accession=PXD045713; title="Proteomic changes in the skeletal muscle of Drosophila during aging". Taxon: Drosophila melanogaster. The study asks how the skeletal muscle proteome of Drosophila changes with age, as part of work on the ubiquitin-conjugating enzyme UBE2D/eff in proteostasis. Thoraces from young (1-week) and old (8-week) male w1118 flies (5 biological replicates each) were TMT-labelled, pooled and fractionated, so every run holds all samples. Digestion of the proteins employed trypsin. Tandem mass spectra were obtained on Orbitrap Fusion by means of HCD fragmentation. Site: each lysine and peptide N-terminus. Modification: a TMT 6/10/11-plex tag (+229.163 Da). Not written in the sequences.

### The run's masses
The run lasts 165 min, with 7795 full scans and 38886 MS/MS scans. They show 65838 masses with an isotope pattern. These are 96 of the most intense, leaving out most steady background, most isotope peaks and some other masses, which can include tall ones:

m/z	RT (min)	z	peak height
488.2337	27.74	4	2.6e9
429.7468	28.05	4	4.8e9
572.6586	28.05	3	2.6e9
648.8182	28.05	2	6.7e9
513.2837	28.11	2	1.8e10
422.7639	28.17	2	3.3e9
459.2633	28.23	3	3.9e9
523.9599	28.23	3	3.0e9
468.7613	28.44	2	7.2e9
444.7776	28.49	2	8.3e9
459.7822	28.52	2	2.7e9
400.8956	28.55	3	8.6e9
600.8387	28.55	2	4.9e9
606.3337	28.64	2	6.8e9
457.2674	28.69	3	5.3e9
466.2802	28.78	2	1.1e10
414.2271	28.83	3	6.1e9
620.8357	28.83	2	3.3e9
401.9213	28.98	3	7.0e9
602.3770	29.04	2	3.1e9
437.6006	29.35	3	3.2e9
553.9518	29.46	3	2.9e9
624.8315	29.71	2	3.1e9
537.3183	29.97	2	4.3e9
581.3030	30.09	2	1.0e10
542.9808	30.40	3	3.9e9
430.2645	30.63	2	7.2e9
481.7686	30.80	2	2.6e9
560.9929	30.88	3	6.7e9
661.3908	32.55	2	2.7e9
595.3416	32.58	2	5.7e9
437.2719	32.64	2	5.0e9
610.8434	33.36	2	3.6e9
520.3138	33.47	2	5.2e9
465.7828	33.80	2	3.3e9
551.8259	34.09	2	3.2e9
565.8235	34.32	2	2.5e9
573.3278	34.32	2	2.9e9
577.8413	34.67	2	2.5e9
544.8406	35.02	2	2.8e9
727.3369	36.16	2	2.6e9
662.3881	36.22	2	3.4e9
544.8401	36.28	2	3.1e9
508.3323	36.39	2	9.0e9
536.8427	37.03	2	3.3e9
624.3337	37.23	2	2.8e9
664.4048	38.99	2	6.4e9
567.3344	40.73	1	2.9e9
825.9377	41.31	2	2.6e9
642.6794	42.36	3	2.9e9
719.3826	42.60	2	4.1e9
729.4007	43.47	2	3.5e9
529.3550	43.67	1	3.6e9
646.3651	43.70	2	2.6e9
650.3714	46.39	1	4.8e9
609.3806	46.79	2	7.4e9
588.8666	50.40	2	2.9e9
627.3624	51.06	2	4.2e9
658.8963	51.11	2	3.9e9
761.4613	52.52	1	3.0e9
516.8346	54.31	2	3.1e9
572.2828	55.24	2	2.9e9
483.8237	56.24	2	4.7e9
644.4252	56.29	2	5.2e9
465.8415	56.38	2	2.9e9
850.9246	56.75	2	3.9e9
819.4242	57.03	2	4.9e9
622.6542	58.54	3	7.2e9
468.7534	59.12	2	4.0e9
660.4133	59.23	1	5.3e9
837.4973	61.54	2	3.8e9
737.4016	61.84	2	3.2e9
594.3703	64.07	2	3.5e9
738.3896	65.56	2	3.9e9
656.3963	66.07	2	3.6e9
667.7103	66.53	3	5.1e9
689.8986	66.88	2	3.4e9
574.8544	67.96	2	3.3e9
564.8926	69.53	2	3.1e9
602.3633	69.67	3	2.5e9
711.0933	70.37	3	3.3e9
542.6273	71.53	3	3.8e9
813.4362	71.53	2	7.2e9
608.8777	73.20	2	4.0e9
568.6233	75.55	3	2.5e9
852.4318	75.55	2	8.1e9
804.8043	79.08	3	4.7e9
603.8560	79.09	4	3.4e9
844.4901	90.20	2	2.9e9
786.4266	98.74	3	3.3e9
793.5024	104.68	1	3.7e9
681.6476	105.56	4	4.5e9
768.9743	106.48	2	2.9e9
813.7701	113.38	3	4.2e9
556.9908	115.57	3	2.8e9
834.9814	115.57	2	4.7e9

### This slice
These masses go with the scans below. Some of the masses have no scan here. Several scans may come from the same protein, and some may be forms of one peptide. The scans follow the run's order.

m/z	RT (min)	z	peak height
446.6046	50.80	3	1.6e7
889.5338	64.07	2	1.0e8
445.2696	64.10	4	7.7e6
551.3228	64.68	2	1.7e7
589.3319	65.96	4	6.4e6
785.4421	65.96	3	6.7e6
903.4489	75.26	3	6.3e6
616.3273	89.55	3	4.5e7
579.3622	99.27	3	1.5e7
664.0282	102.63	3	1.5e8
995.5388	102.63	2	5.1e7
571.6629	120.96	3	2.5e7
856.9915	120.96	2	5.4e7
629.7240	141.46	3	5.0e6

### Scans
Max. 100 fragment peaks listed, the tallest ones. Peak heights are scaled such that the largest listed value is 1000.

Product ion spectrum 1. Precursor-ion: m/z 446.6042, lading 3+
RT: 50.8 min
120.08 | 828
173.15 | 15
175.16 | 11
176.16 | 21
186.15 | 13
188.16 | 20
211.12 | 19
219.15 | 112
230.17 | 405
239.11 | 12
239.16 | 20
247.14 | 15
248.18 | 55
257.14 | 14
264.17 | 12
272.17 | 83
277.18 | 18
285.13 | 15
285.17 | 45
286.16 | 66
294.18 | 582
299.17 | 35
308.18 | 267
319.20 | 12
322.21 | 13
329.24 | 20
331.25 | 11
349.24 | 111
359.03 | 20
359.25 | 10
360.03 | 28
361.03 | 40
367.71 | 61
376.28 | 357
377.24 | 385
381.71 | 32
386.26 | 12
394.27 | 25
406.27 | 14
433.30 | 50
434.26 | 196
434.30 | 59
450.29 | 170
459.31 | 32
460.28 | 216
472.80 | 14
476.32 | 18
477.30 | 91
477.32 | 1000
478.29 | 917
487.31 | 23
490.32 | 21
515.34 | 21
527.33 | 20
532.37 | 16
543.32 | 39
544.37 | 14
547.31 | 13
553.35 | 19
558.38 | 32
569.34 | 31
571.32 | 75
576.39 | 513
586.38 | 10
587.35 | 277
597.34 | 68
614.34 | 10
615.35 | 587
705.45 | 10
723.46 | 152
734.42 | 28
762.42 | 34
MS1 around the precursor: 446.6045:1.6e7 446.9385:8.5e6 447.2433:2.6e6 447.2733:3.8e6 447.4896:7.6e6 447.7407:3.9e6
Ion assignments: imm. F (120.08) | int TH-CO (211.12) | int FV-CO (219.15) | intact tag (230.17) | int TH (239.11) | int FV (247.14) | int HF-CO (257.14) | int HF (285.13) | b3-H2O++ (299.17) | b3++ (308.18) | a1 (349.24) | y1-NH3 (359.25) | y1 (376.28) | b1 (377.24) | b4++ (381.71) | a2 (450.29) | y2-H2O (459.31) | b2-H2O (460.28) | y2 (477.32) | b2 (478.29) | y3-H2O (558.38) | y3 (576.39) | a3 (587.35) | b3-H2O (597.34) | b3 (615.35) | y4-H2O (705.45) | y4 (723.46) | a4 (734.42) | b4 (762.42)
Suggested sequence: FTHFVTK
Confidence in the match: 99%
Other contenders: none
Protein: MOB kinase activator-like 4 (Mob4, Q7K0E3)

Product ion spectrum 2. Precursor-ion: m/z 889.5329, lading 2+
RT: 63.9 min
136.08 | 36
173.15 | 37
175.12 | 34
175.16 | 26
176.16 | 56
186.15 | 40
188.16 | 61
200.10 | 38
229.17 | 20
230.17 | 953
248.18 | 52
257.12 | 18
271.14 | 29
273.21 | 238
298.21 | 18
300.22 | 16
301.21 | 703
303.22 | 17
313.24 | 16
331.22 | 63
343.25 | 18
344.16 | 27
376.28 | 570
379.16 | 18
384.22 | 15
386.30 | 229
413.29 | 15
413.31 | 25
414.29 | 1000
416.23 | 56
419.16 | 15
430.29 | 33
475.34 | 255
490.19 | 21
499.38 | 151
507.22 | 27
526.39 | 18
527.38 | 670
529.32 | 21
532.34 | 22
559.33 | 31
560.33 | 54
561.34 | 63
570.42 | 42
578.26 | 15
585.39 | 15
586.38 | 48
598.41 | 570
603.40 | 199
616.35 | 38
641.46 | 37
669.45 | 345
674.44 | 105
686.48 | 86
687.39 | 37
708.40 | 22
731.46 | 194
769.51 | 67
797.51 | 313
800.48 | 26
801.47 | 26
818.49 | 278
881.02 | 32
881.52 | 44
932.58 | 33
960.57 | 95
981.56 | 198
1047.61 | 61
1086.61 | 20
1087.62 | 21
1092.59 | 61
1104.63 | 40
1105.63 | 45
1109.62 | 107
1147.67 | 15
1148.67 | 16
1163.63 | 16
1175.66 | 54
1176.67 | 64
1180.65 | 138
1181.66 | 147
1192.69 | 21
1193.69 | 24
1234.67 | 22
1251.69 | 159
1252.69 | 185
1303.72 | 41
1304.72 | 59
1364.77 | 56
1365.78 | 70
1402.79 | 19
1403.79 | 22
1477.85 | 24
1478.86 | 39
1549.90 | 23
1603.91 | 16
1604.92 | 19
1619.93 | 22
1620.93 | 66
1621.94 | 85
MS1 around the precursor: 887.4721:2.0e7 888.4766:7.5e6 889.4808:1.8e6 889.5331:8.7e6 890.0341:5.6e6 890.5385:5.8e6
Ion assignments: imm. Y (136.08) | int AQ (200.10) | intact tag (230.17) | int GAQ (257.12) | int AAQ (271.14) | a1 (273.21) | int LIA (298.21) | b1 (301.21) | int SGAQ (344.16) | y1 (376.28) | int QYS (379.16) | int IAAQ (384.22) | a2 (386.30) | b2 (414.29) | y2 (475.34) | a3 (499.38) | b3 (527.38) | a4 (570.42) | y3-H2O (585.39) | y3-NH3 (586.38) | b4 (598.41) | y3 (603.40) | a5 (641.46) | b5 (669.45) | y4 (674.44) | y5 (731.46) | a6 (769.51) | b6 (797.51) | y6-H2O (800.48) | y6-NH3 (801.47) | y6 (818.49) | parent-NH3++ (881.02) | parent-NH3++ iso1 (881.52) | a7 (932.58) | b7 (960.57) | y7 (981.56) | b8 (1047.61) | b9-H2O (1086.61) | b9-H2O iso1 (1087.62) | y8-NH3 (1092.59) | b9 (1104.63) | b9 iso1 (1105.63) | y8 (1109.62) | a10 (1147.67) | a10 iso1 (1148.67) | y9-NH3 (1163.63) | b10 (1175.66) | b10 iso1 (1176.67) | y9 (1180.65) | y9 iso1 (1181.66) | y10-NH3 (1234.67) | y10 (1251.69) | y10 iso1 (1252.69) | b11 (1303.72) | b11 iso1 (1304.72) | y11 (1364.77) | y11 iso1 (1365.78) | b12 (1402.79) | b12 iso1 (1403.79) | y12 (1477.85) | y12 iso1 (1478.86)
Suggested sequence: ALIAAQYSGAQVK
Confidence in the match: 99%
Other contenders: none
Protein: Elongation factor 1-gamma (eEF1gamma, Q9NJH0)

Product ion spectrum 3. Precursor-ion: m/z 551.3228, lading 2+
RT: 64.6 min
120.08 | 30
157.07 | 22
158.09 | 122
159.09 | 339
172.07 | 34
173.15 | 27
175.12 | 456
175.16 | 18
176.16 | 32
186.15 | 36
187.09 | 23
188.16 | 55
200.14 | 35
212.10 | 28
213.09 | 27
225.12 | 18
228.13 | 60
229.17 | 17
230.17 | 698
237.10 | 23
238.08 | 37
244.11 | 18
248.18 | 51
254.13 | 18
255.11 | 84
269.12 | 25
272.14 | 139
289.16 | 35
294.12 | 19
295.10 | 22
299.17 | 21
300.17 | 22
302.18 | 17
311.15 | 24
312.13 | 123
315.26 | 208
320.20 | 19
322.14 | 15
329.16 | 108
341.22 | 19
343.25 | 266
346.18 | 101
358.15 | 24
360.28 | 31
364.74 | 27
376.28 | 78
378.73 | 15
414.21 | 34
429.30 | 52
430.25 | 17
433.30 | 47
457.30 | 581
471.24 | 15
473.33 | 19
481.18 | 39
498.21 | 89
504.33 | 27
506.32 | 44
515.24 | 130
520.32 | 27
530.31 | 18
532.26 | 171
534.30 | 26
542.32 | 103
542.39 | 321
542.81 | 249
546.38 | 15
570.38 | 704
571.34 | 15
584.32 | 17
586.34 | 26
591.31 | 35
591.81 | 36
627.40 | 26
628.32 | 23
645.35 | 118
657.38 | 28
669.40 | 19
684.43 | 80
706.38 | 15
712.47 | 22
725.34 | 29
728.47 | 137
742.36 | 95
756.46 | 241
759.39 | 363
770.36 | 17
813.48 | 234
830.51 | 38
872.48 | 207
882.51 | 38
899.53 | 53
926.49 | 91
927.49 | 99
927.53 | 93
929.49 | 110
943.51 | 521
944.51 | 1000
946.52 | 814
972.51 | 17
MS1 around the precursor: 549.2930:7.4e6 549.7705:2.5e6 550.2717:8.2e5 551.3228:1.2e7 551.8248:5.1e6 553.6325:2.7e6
Ion assignments: y1-NH3 (158.09) | imm. W (159.09) | int GN (172.07) | y1 (175.12) | int NL-CO (200.14) | int NL (228.13) | intact tag (230.17) | int WG (244.11) | y2-NH3 (272.14) | y2 (289.16) | int LW (300.17) | a1 (315.26) | y3-NH3 (329.16) | b1 (343.25) | y3 (346.18) | int WGN (358.15) | int NLW (414.21) | a2 (429.30) | b2 (457.30) | int NLWG (471.24) | y4-NH3 (515.24) | y4 (532.26) | parent-H2O++ (542.32) | a3 (542.39) | parent-NH3++ (542.81) | b3 (570.38) | y5-NH3 (628.32) | y5 (645.35) | a4 (728.47) | y6-NH3 (742.36) | b4 (756.46) | y6 (759.39) | b5 (813.48) | a6 (899.53) | b6 (927.53)
Suggested sequence: LNLWGNR
Confidence in the match: 99%
Other contenders: none
Protein: Sugar phosphate phosphatase (CG11474, Q86NX6)

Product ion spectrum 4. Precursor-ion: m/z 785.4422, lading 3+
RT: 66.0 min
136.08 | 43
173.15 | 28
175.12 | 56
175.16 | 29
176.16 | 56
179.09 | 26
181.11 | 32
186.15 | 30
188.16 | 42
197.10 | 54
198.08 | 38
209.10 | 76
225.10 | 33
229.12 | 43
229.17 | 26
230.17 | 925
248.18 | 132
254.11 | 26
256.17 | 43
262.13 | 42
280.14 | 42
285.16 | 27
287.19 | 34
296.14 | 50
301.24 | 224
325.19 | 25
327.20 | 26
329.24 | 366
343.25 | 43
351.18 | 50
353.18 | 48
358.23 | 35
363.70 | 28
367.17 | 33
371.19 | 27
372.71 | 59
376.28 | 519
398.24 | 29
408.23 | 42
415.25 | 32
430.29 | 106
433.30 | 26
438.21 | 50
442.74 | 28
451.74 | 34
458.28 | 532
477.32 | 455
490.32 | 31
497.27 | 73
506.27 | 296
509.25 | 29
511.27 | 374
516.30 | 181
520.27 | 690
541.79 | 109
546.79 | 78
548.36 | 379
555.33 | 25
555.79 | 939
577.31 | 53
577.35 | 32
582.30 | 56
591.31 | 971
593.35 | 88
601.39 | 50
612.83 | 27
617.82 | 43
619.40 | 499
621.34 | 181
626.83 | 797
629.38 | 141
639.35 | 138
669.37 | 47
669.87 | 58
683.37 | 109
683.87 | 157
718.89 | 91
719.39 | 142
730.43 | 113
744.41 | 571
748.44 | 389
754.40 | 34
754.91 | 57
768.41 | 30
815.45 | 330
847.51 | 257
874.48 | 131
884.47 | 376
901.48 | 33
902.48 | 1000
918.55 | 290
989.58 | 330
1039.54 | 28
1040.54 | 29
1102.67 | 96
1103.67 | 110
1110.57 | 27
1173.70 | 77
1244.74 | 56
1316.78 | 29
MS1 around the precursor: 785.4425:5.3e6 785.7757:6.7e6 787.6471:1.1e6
Ion assignments: int HA-CO (181.11) | int SH-CO (197.10) | int HA (209.10) | int SH (225.10) | int ID (229.12) | intact tag (230.17) | int AAI (256.17) | int HAA (280.14) | b1 (287.19) | int ASH (296.14) | int AAAI (327.20) | int HAAA (351.18) | b2 (358.23) | int ASHA (367.17) | int AAVE (371.19) | y1 (376.28) | b3 (415.25) | y2 (477.32) | b9-H2O++ (511.27) | b4 (516.30) | b9++ (520.27) | b10-H2O++ (546.79) | y3 (548.36) | b10++ (555.79) | b11-H2O++ (582.30) | b11++ (591.31) | y4-H2O (601.39) | b12-H2O++ (617.82) | y4 (619.40) | b12++ (626.83) | b5 (629.38) | b13++ (683.37) | b13++ iso1 (683.87) | b14++ (718.89) | b14++ iso1 (719.39) | y5-H2O (730.43) | b6 (744.41) | y5 (748.44) | b15++ (754.40) | b15++ iso1 (754.91) | b7 (815.45) | y6 (847.51) | a8 (874.48) | b8-H2O (884.47) | b8 (902.48) | y7 (918.55) | y8 (989.58) | b9 (1039.54) | b9 iso1 (1040.54) | y9 (1102.67) | y9 iso1 (1103.67) | b10 (1110.57) | y10 (1173.70) | y11 (1244.74)
Suggested sequence: GAGTIDASHAAAIAAVEAATK
Confidence in the match: 99%
Other contenders: none
Protein: Pyruvate kinase (Pyk, O62619)

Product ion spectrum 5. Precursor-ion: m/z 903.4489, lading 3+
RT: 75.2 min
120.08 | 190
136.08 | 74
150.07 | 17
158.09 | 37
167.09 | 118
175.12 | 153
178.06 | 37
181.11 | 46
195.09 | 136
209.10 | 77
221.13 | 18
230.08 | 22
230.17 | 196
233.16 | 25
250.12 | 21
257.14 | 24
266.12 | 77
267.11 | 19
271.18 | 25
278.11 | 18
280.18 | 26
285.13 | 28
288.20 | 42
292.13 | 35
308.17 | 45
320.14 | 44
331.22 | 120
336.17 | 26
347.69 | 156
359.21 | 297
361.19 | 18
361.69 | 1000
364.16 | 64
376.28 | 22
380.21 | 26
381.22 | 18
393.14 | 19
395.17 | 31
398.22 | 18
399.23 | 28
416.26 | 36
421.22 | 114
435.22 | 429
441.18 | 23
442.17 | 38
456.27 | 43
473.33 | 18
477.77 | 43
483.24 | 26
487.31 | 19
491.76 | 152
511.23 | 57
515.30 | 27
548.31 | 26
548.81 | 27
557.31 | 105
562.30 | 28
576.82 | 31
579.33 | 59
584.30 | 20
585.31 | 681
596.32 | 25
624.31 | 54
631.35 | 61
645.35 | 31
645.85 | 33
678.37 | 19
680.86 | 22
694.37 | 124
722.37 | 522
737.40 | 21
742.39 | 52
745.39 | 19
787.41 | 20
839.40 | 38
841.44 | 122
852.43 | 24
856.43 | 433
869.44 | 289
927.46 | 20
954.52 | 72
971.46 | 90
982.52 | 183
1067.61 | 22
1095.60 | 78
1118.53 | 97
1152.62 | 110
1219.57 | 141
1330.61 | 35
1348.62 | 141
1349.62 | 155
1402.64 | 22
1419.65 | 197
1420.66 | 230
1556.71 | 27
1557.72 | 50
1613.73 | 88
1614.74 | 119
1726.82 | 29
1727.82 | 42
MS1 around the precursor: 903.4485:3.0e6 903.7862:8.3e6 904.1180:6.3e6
Ion assignments: imm. F (120.08) | imm. Y (136.08) | y1-NH3 (158.09) | int GH-CO (167.09) | y1 (175.12) | int HA-CO (181.11) | int GH (195.09) | int HA (209.10) | int DN (230.08) | intact tag (230.17) | int NY-CO (250.12) | int HF-CO (257.14) | int GHA (266.12) | int EH (267.11) | y2-NH3 (271.18) | int NY (278.11) | int HF (285.13) | y2 (288.20) | int YQ (292.13) | int IGH (308.17) | a1 (331.22) | b1 (359.21) | b4++ (361.69) | int PEH (364.16) | int DNY (393.14) | int GHAE (395.17) | int HFL (398.22) | y3-NH3 (399.23) | y3 (416.26) | b5++ (435.22) | int NYY (441.18) | b2 (456.27) | b6++ (491.76) | int PEHF (511.23) | b7++ (548.31) | b7++ iso1 (548.81) | a3 (557.31) | y4-NH3 (562.30) | b8++ (576.82) | y4 (579.33) | b3 (585.31) | int PEHFL (624.31) | b9++ (645.35) | b9++ iso1 (645.85) | b10++ (680.86) | a4 (694.37) | b4 (722.37) | int PEHFLI (737.40) | y5 (742.39) | b11++ (745.39) | y6-NH3 (839.40) | a5 (841.44) | y6 (856.43) | b5 (869.44) | a6 (954.52) | y7 (971.46) | b6 (982.52) | a7 (1067.61) | b7 (1095.60) | y8 (1118.53) | b8 (1152.62) | y9 (1219.57) | y10-H2O (1330.61) | y10 (1348.62) | y10 iso1 (1349.62) | y11-NH3 (1402.64) | y11 (1419.65) | y11 iso1 (1420.66) | y12 (1556.71) | y12 iso1 (1557.72) | y13 (1613.73) | y13 iso1 (1614.74) | y14 (1726.82) | y14 iso1 (1727.82)
Suggested sequence: EPEHFLIGHAETFDNYYQLR
Confidence in the match: 99%
Other contenders: none
Protein: Protein borderless (bdl, Q9U4G1)

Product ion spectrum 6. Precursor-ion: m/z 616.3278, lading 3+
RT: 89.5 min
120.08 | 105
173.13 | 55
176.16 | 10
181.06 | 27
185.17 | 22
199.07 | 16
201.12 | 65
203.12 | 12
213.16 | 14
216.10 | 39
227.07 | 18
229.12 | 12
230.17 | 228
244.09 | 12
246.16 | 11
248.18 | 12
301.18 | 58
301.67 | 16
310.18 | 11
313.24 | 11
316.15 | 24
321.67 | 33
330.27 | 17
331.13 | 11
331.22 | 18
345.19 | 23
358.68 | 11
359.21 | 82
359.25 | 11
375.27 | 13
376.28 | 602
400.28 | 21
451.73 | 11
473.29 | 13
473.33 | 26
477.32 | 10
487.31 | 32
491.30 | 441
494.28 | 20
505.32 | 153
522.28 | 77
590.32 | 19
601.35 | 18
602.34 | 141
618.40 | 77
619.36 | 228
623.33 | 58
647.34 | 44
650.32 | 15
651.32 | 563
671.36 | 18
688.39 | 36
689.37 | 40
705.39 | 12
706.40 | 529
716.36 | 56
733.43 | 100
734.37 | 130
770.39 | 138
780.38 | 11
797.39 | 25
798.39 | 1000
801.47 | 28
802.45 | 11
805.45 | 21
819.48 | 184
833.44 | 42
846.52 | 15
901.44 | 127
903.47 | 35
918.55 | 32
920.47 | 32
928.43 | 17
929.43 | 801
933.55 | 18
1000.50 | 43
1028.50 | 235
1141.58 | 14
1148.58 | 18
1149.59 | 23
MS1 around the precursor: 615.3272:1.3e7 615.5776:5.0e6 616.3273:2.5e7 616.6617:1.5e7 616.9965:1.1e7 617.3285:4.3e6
Ion assignments: imm. F (120.08) | int LS-CO (173.13) | int VL-CO (185.17) | int LS (201.12) | int VL (213.16) | int SQ (216.10) | intact tag (230.17) | int QD (244.09) | y2++ (246.16) | y3-H2O++ (301.18) | y3-NH3++ (301.67) | y3++ (310.18) | int SQD (331.13) | a1 (331.22) | y4-NH3++ (345.19) | b1 (359.21) | y1-NH3 (359.25) | y1 (376.28) | y2-H2O (473.29) | y2 (491.30) | a2 (494.28) | b2 (522.28) | y8-NH3++ (590.32) | y3-H2O (601.35) | y3-NH3 (602.34) | y3 (619.36) | a3 (623.33) | b3 (651.32) | y4-H2O (688.39) | y4-NH3 (689.37) | y4 (706.40) | a4 (770.39) | b4-H2O (780.38) | b4 (798.39) | y5-H2O (801.47) | y5-NH3 (802.45) | y5 (819.48) | a5 (901.44) | y6 (918.55) | b5 (929.43) | a6 (1000.50) | b6 (1028.50) | b7 (1141.58)
Suggested sequence: EYEFMVLSQDK
Confidence in the match: 99%
Other contenders: none
Protein: Protein borderless (bdl, Q9U4G1)

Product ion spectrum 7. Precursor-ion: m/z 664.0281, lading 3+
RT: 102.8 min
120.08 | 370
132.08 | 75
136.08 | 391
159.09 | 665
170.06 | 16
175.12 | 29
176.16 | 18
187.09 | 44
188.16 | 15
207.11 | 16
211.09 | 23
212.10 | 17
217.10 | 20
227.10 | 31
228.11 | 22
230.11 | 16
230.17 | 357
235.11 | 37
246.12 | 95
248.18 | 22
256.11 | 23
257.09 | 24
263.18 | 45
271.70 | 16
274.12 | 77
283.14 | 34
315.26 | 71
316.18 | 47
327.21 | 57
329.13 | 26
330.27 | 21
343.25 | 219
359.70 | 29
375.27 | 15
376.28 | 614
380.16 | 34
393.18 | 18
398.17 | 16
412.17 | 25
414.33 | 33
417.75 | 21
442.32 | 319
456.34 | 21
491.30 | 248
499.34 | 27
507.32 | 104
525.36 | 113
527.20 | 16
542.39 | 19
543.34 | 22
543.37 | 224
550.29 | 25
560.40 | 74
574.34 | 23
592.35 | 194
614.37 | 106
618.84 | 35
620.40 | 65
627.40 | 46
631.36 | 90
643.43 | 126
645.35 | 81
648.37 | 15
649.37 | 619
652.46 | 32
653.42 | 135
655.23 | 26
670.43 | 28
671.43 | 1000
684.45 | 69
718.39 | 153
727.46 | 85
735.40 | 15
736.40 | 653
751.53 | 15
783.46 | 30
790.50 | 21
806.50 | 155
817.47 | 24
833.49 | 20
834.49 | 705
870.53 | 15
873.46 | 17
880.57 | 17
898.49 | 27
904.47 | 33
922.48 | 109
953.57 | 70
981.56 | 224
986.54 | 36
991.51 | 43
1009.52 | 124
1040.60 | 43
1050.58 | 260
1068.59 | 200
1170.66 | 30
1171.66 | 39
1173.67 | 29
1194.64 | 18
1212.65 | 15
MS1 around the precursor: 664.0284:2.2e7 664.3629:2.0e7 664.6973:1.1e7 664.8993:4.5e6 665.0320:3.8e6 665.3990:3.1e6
Ion assignments: imm. F (120.08) | imm. Y (136.08) | imm. W (159.09) | int FS-CO (207.11) | int TQ-H2O (212.10) | int FS-H2O (217.10) | int TQ (230.11) | intact tag (230.17) | int FS (235.11) | int SW-CO (246.12) | int SW-H2O (256.11) | int SW (274.12) | a1 (315.26) | y4-H2O++ (316.18) | b1 (343.25) | y5-H2O++ (359.70) | y1 (376.28) | int YFS-H2O (380.16) | int TQY (393.18) | int YFS (398.17) | a2 (414.33) | b2 (442.32) | y2 (491.30) | b3-H2O (525.36) | b3 (543.37) | y3-H2O (574.34) | y3 (592.35) | y4-H2O (631.36) | a4 (643.43) | y4 (649.37) | b4-H2O (653.42) | b4 (671.43) | y5-H2O (718.39) | y5 (736.40) | a5 (806.50) | b5-NH3 (817.47) | b5 (834.49) | y6-H2O (904.47) | y6 (922.48) | a6 (953.57) | b6 (981.56) | y7-H2O (991.51) | y7 (1009.52) | a7 (1040.60) | b7-H2O (1050.58) | b7 (1068.59)
Suggested sequence: LVTQYFSWSGTDK
Confidence in the match: 99%
Other contenders: none
Protein: Elongation factor 1-gamma (eEF1gamma, Q9NJH0)

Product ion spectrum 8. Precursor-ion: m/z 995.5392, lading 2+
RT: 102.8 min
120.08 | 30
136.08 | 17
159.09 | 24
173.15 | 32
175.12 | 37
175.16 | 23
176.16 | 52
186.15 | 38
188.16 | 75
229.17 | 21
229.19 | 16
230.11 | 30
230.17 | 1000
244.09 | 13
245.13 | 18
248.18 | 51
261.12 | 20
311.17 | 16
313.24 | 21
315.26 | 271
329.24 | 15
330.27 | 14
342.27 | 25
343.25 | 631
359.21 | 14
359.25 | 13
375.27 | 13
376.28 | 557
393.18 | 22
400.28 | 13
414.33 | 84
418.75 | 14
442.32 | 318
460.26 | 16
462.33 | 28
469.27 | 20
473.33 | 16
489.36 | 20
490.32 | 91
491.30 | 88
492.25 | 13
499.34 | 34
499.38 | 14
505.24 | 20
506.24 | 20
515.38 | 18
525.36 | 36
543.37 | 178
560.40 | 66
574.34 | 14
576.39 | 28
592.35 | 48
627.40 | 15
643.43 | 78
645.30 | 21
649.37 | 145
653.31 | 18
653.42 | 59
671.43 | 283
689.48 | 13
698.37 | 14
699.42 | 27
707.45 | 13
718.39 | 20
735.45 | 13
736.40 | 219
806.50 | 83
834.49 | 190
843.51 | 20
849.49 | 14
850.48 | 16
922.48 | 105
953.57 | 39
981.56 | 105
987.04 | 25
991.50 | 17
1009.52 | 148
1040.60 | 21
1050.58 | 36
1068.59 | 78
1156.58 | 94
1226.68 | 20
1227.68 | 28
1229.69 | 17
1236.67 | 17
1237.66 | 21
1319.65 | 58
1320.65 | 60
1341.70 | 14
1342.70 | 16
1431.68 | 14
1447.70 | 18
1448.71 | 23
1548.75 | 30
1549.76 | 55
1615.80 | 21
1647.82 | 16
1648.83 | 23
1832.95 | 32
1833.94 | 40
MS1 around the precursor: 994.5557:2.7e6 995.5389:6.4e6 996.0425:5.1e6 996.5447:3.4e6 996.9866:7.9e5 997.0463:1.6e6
The same neutral mass as scan 7, at another charge and at about the same time. Recurring here: that scan's b7, y1, y2, y3, y4, y5, y6 and y7.
Ion assignments: imm. F (120.08) | imm. Y (136.08) | imm. W (159.09) | int TQ (230.11) | intact tag (230.17) | a1 (315.26) | b1 (343.25) | y1-NH3 (359.25) | y1 (376.28) | int TQY (393.18) | a2 (414.33) | b2 (442.32) | y2 (491.30) | int VTQY (492.25) | a3 (515.38) | b3-H2O (525.36) | b3 (543.37) | y3-H2O (574.34) | y3 (592.35) | a4 (643.43) | y4 (649.37) | b4-H2O (653.42) | b4 (671.43) | y5-H2O (718.39) | y5 (736.40) | a5 (806.50) | b5 (834.49) | y6 (922.48) | a6 (953.57) | b6 (981.56) | y7-H2O (991.50) | y7 (1009.52) | a7 (1040.60) | b7-H2O (1050.58) | b7 (1068.59) | y8 (1156.58) | b8-H2O (1236.67) | b8-H2O iso1 (1237.66) | y9 (1319.65) | y9 iso1 (1320.65) | b9 (1341.70) | b9 iso1 (1342.70) | y10 (1447.70) | y10 iso1 (1448.71) | y11 (1548.75) | y11 iso1 (1549.76) | y12 (1647.82) | y12 iso1 (1648.83)
Suggested sequence: LVTQYFSWSGTDK
Confidence in the match: 99%
Other contenders: none
Protein: Elongation factor 1-gamma (eEF1gamma, Q9NJH0)

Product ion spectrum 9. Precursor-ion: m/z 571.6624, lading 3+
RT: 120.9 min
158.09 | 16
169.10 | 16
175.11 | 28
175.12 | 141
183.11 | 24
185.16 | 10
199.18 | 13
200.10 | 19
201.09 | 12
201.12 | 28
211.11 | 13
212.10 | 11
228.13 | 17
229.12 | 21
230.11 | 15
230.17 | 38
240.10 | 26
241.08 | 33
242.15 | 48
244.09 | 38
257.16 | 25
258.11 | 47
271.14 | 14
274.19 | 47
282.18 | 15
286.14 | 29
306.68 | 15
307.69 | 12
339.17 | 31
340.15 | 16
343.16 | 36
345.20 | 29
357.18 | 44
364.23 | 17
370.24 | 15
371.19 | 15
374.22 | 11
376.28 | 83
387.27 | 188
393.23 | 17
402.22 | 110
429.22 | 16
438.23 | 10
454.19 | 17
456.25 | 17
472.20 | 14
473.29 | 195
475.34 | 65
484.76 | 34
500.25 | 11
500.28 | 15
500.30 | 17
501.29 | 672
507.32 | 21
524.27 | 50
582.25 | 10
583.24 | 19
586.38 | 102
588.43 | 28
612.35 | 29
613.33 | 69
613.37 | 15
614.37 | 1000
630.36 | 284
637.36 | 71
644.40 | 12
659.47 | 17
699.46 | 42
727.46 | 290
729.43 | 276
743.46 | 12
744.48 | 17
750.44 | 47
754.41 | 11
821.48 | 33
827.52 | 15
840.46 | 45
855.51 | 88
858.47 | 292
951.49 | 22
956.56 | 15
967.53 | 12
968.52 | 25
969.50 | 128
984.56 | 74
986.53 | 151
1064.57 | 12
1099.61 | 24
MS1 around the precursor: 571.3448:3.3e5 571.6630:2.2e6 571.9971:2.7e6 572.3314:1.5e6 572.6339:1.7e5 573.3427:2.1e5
Ion assignments: y1-NH3 (158.09) | y1 (175.12) | int EV-CO (201.12) | int EV-H2O (211.11) | int VQ (228.13) | int EV (229.12) | int QE-CO (230.11) | intact tag (230.17) | int QE-H2O (240.10) | int LQ (242.15) | int QD (244.09) | y2-NH3 (257.16) | int QE (258.11) | y2 (274.19) | y5-H2O++ (306.68) | int QEV-H2O (339.17) | int VQD (343.16) | b1 (345.20) | int QEV (357.18) | y3-NH3 (370.24) | int LQE (371.19) | a2 (374.22) | y3 (387.27) | b2 (402.22) | int VQDL (456.25) | int EVQD (472.20) | a3 (473.29) | y8-H2O++ (484.76) | b3 (501.29) | a4 (586.38) | y5-H2O (612.35) | y5-NH3 (613.33) | b4 (614.37) | y5 (630.36) | a5 (699.46) | b5 (727.46) | y6 (729.43) | a6 (827.52) | y7-H2O (840.46) | b6 (855.51) | y7 (858.47) | a7 (956.56) | b7-NH3 (967.53) | y8-H2O (968.52) | y8-NH3 (969.50) | b7 (984.56) | y8 (986.53) | y9 (1099.61)
Suggested sequence: DGVLLQEVQDLVR
Confidence in the match: 99%
Other contenders: none
Protein: Protein borderless (bdl, Q9U4G1)

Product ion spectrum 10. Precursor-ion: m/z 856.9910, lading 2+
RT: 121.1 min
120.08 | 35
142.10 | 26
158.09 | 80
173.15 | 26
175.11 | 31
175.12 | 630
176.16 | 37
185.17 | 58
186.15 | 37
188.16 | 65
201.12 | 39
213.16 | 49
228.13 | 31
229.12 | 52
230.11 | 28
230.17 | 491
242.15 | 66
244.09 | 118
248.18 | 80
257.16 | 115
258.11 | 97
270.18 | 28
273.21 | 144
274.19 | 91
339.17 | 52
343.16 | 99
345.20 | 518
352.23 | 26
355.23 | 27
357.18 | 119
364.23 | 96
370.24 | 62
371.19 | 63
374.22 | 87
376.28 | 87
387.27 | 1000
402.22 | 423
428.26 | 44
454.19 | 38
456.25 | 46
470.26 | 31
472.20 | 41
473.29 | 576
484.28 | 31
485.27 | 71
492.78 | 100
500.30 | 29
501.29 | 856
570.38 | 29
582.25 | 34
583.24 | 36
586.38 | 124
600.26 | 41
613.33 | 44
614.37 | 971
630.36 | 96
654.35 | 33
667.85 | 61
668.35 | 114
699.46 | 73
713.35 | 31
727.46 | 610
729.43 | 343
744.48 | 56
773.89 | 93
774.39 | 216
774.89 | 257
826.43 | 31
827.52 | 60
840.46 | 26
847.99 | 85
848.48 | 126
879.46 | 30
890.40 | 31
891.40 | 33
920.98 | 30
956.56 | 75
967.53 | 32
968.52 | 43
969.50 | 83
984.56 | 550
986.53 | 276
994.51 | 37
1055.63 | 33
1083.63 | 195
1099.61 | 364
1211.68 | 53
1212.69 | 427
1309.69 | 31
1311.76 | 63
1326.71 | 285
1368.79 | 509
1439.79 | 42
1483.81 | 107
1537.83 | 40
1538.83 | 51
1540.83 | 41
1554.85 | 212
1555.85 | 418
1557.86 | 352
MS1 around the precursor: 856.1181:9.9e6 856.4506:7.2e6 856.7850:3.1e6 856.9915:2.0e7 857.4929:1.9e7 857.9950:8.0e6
Same neutral mass as scan 9, in a different charge state and at about the same time. Shared peaks include that scan's b7, y1, y2, y3, y5, y6, y8 and y9.
Ion assignments: y1-NH3 (158.09) | y1 (175.12) | int VL-CO (185.17) | int EV-CO (201.12) | int VL (213.16) | int VQ (228.13) | int EV (229.12) | int QE-CO (230.11) | intact tag (230.17) | int LQ (242.15) | int QD (244.09) | y2-NH3 (257.16) | int QE (258.11) | int GVL (270.18) | y2 (274.19) | int QEV-H2O (339.17) | int VQD (343.16) | b1 (345.20) | int LLQ (355.23) | int QEV (357.18) | y3-NH3 (370.24) | int LQE (371.19) | a2 (374.22) | y3 (387.27) | b2 (402.22) | int VQDL (456.25) | int LQEV (470.26) | int EVQD (472.20) | a3 (473.29) | int LLQE (484.28) | y4-NH3 (485.27) | b3 (501.29) | a4 (586.38) | y5-NH3 (613.33) | b4 (614.37) | y5 (630.36) | a5 (699.46) | b5 (727.46) | y6 (729.43) | y7-H2O (840.46) | parent-H2O++ (847.99) | parent-NH3++ (848.48) | a7 (956.56) | b7-NH3 (967.53) | y8-H2O (968.52) | y8-NH3 (969.50) | b7 (984.56) | y8 (986.53) | a8 (1055.63) | b8 (1083.63) | y9 (1099.61) | b9 (1211.68) | y10 (1212.69) | b10-NH3 (1309.69) | y11 (1311.76) | b10 (1326.71) | y12 (1368.79) | b11 (1439.79)
Suggested sequence: DGVLLQEVQDLVR
Confidence in the match: 99%
Other contenders: none
Protein: Protein borderless (bdl, Q9U4G1)

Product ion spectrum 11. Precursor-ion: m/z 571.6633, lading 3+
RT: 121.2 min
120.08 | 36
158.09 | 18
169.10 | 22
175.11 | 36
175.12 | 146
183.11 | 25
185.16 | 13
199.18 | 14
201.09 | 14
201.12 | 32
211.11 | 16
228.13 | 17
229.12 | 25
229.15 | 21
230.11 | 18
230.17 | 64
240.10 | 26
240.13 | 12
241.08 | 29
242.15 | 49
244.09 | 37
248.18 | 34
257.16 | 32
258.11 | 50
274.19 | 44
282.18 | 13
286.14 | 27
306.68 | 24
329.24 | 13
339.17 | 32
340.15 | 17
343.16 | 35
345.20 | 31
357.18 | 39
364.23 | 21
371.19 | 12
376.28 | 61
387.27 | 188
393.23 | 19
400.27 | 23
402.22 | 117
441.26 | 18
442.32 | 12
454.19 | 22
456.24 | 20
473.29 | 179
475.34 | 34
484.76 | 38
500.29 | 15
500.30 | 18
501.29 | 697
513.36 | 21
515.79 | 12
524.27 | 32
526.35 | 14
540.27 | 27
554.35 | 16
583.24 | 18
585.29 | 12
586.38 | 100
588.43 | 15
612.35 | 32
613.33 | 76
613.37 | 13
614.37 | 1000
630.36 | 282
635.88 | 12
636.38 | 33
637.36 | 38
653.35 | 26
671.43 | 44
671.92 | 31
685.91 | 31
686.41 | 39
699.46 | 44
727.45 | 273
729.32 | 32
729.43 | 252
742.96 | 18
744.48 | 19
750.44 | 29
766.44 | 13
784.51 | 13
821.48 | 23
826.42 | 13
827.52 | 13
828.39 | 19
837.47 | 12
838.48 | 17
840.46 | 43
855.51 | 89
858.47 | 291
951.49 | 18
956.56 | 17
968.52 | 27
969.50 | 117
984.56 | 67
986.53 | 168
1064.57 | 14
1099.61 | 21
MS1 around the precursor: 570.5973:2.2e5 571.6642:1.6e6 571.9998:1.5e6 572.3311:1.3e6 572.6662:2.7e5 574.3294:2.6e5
The same neutral mass as scan 10, at another charge and at about the same time. The peaks in common include scan 10's b7, y1, y2, y3, y5, y6, y8 and y9.
Ion assignments: y1-NH3 (158.09) | y1 (175.12) | int EV-CO (201.12) | int EV-H2O (211.11) | int VQ (228.13) | int EV (229.12) | int QE-CO (230.11) | intact tag (230.17) | int QE-H2O (240.10) | int LQ (242.15) | int QD (244.09) | y2-NH3 (257.16) | int QE (258.11) | y2 (274.19) | y5-H2O++ (306.68) | int QEV-H2O (339.17) | int VQD (343.16) | b1 (345.20) | int QEV (357.18) | int LQE (371.19) | y3 (387.27) | b2 (402.22) | int VQDL (456.24) | a3 (473.29) | y8-H2O++ (484.76) | b3 (501.29) | a4 (586.38) | y5-H2O (612.35) | y5-NH3 (613.33) | b4 (614.37) | y5 (630.36) | a5 (699.46) | b5 (727.45) | y6 (729.43) | a6 (827.52) | y7-H2O (840.46) | b6 (855.51) | y7 (858.47) | a7 (956.56) | y8-H2O (968.52) | y8-NH3 (969.50) | b7 (984.56) | y8 (986.53) | y9 (1099.61)
Suggested sequence: DGVLLQEVQDLVR
Confidence in the match: 99%
Other contenders: none
Protein: Protein borderless (bdl, Q9U4G1)

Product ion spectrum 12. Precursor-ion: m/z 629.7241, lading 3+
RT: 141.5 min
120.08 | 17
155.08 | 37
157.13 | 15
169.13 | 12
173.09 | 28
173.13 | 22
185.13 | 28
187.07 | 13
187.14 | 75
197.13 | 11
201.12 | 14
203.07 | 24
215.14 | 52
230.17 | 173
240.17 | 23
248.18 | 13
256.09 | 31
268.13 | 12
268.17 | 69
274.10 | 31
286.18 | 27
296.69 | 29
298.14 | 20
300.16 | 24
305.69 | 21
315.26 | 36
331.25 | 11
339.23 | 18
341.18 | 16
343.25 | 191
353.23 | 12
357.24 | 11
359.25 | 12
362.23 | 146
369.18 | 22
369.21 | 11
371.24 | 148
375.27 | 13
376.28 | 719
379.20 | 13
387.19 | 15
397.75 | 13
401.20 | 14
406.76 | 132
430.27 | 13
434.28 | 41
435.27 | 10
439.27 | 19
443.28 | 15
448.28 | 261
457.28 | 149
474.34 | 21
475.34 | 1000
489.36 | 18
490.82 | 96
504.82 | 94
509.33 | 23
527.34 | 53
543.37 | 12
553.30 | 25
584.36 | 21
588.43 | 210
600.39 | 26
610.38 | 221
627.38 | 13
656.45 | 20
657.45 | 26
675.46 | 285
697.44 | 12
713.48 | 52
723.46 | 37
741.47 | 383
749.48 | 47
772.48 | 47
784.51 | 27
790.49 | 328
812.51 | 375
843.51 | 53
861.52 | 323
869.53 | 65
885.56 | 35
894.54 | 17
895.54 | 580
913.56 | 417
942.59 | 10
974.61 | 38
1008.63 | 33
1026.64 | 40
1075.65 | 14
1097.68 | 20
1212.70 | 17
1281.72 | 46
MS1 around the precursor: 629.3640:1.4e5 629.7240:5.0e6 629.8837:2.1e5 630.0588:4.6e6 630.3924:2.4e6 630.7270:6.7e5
Ion assignments: int AT-H2O (155.08) | int LA-CO (157.13) | int AT (173.09) | int SL-CO (173.13) | int LA (185.13) | int AD (187.07) | int TL-CO (187.14) | int TL-H2O (197.13) | int SL (201.12) | int DS (203.07) | int TL (215.14) | intact tag (230.17) | int ADS-H2O (256.09) | int TLA-H2O (268.17) | int ADS (274.10) | int TLA (286.18) | int IAD (300.16) | a1 (315.26) | b1 (343.25) | y1-NH3 (359.25) | y1 (376.28) | int IADS (387.19) | int TIAD (401.20) | y2 (475.34) | b3-H2O (509.33) | b3 (527.34) | y3 (588.43) | b4-H2O (610.38) | y4-H2O (657.45) | y4 (675.46) | a5 (713.48) | b5-H2O (723.46) | b5 (741.47) | y5-H2O (772.48) | a6 (784.51) | y5 (790.49) | b6 (812.51) | y6-H2O (843.51) | y6 (861.52) | a7 (885.56) | b7-H2O (895.54) | b7 (913.56) | y7 (974.61) | b8-H2O (1008.63) | b8 (1026.64) | y8 (1075.65) | b9 (1097.68) | b10 (1212.70) | b11-H2O (1281.72)
Suggested sequence: LPSTLATIADSLVK
Confidence in the match: 99%
Other contenders: none
Protein: Sugar phosphate phosphatase (CG11474, Q86NX6)

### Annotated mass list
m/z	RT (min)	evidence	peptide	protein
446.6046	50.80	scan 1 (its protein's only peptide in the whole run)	FTHFVTK	Mob4 (rests on one peptide)
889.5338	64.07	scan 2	ALIAAQYSGAQVK	eEF1gamma
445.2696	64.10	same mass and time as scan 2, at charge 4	ALIAAQYSGAQVK	eEF1gamma
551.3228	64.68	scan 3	LNLWGNR	Sugar phosphate phosphatase (Q86NX6)
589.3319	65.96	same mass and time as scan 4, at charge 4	GAGTIDASHAAAIAAVEAATK	Pyk
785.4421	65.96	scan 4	GAGTIDASHAAAIAAVEAATK	Pyk
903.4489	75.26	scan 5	EPEHFLIGHAETFDNYYQLR	bdl
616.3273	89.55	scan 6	EYEFMVLSQDK	bdl
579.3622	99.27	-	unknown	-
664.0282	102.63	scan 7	LVTQYFSWSGTDK	eEF1gamma
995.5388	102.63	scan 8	LVTQYFSWSGTDK	eEF1gamma
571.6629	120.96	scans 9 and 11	DGVLLQEVQDLVR	bdl
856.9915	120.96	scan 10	DGVLLQEVQDLVR	bdl
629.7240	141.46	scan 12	LPSTLATIADSLVK	Sugar phosphate phosphatase (Q86NX6)

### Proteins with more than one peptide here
- Scans 2, 7 and 8: 2 peptides of Elongation factor 1-gamma (eEF1gamma, Q9NJH0). These scans cover residues 18-30 and 407-419 of its 431 residues.
- Scans 3 and 12: 2 peptides of Sugar phosphate phosphatase (CG11474, Q86NX6). These scans cover residues 44-57 and 191-197 of its 439 residues.
- Scans 5, 6, 9, 10 and 11: 3 peptides of Protein borderless (bdl, Q9U4G1). These scans cover residues 187-199, 500-510 and 592-611 of its 719 residues.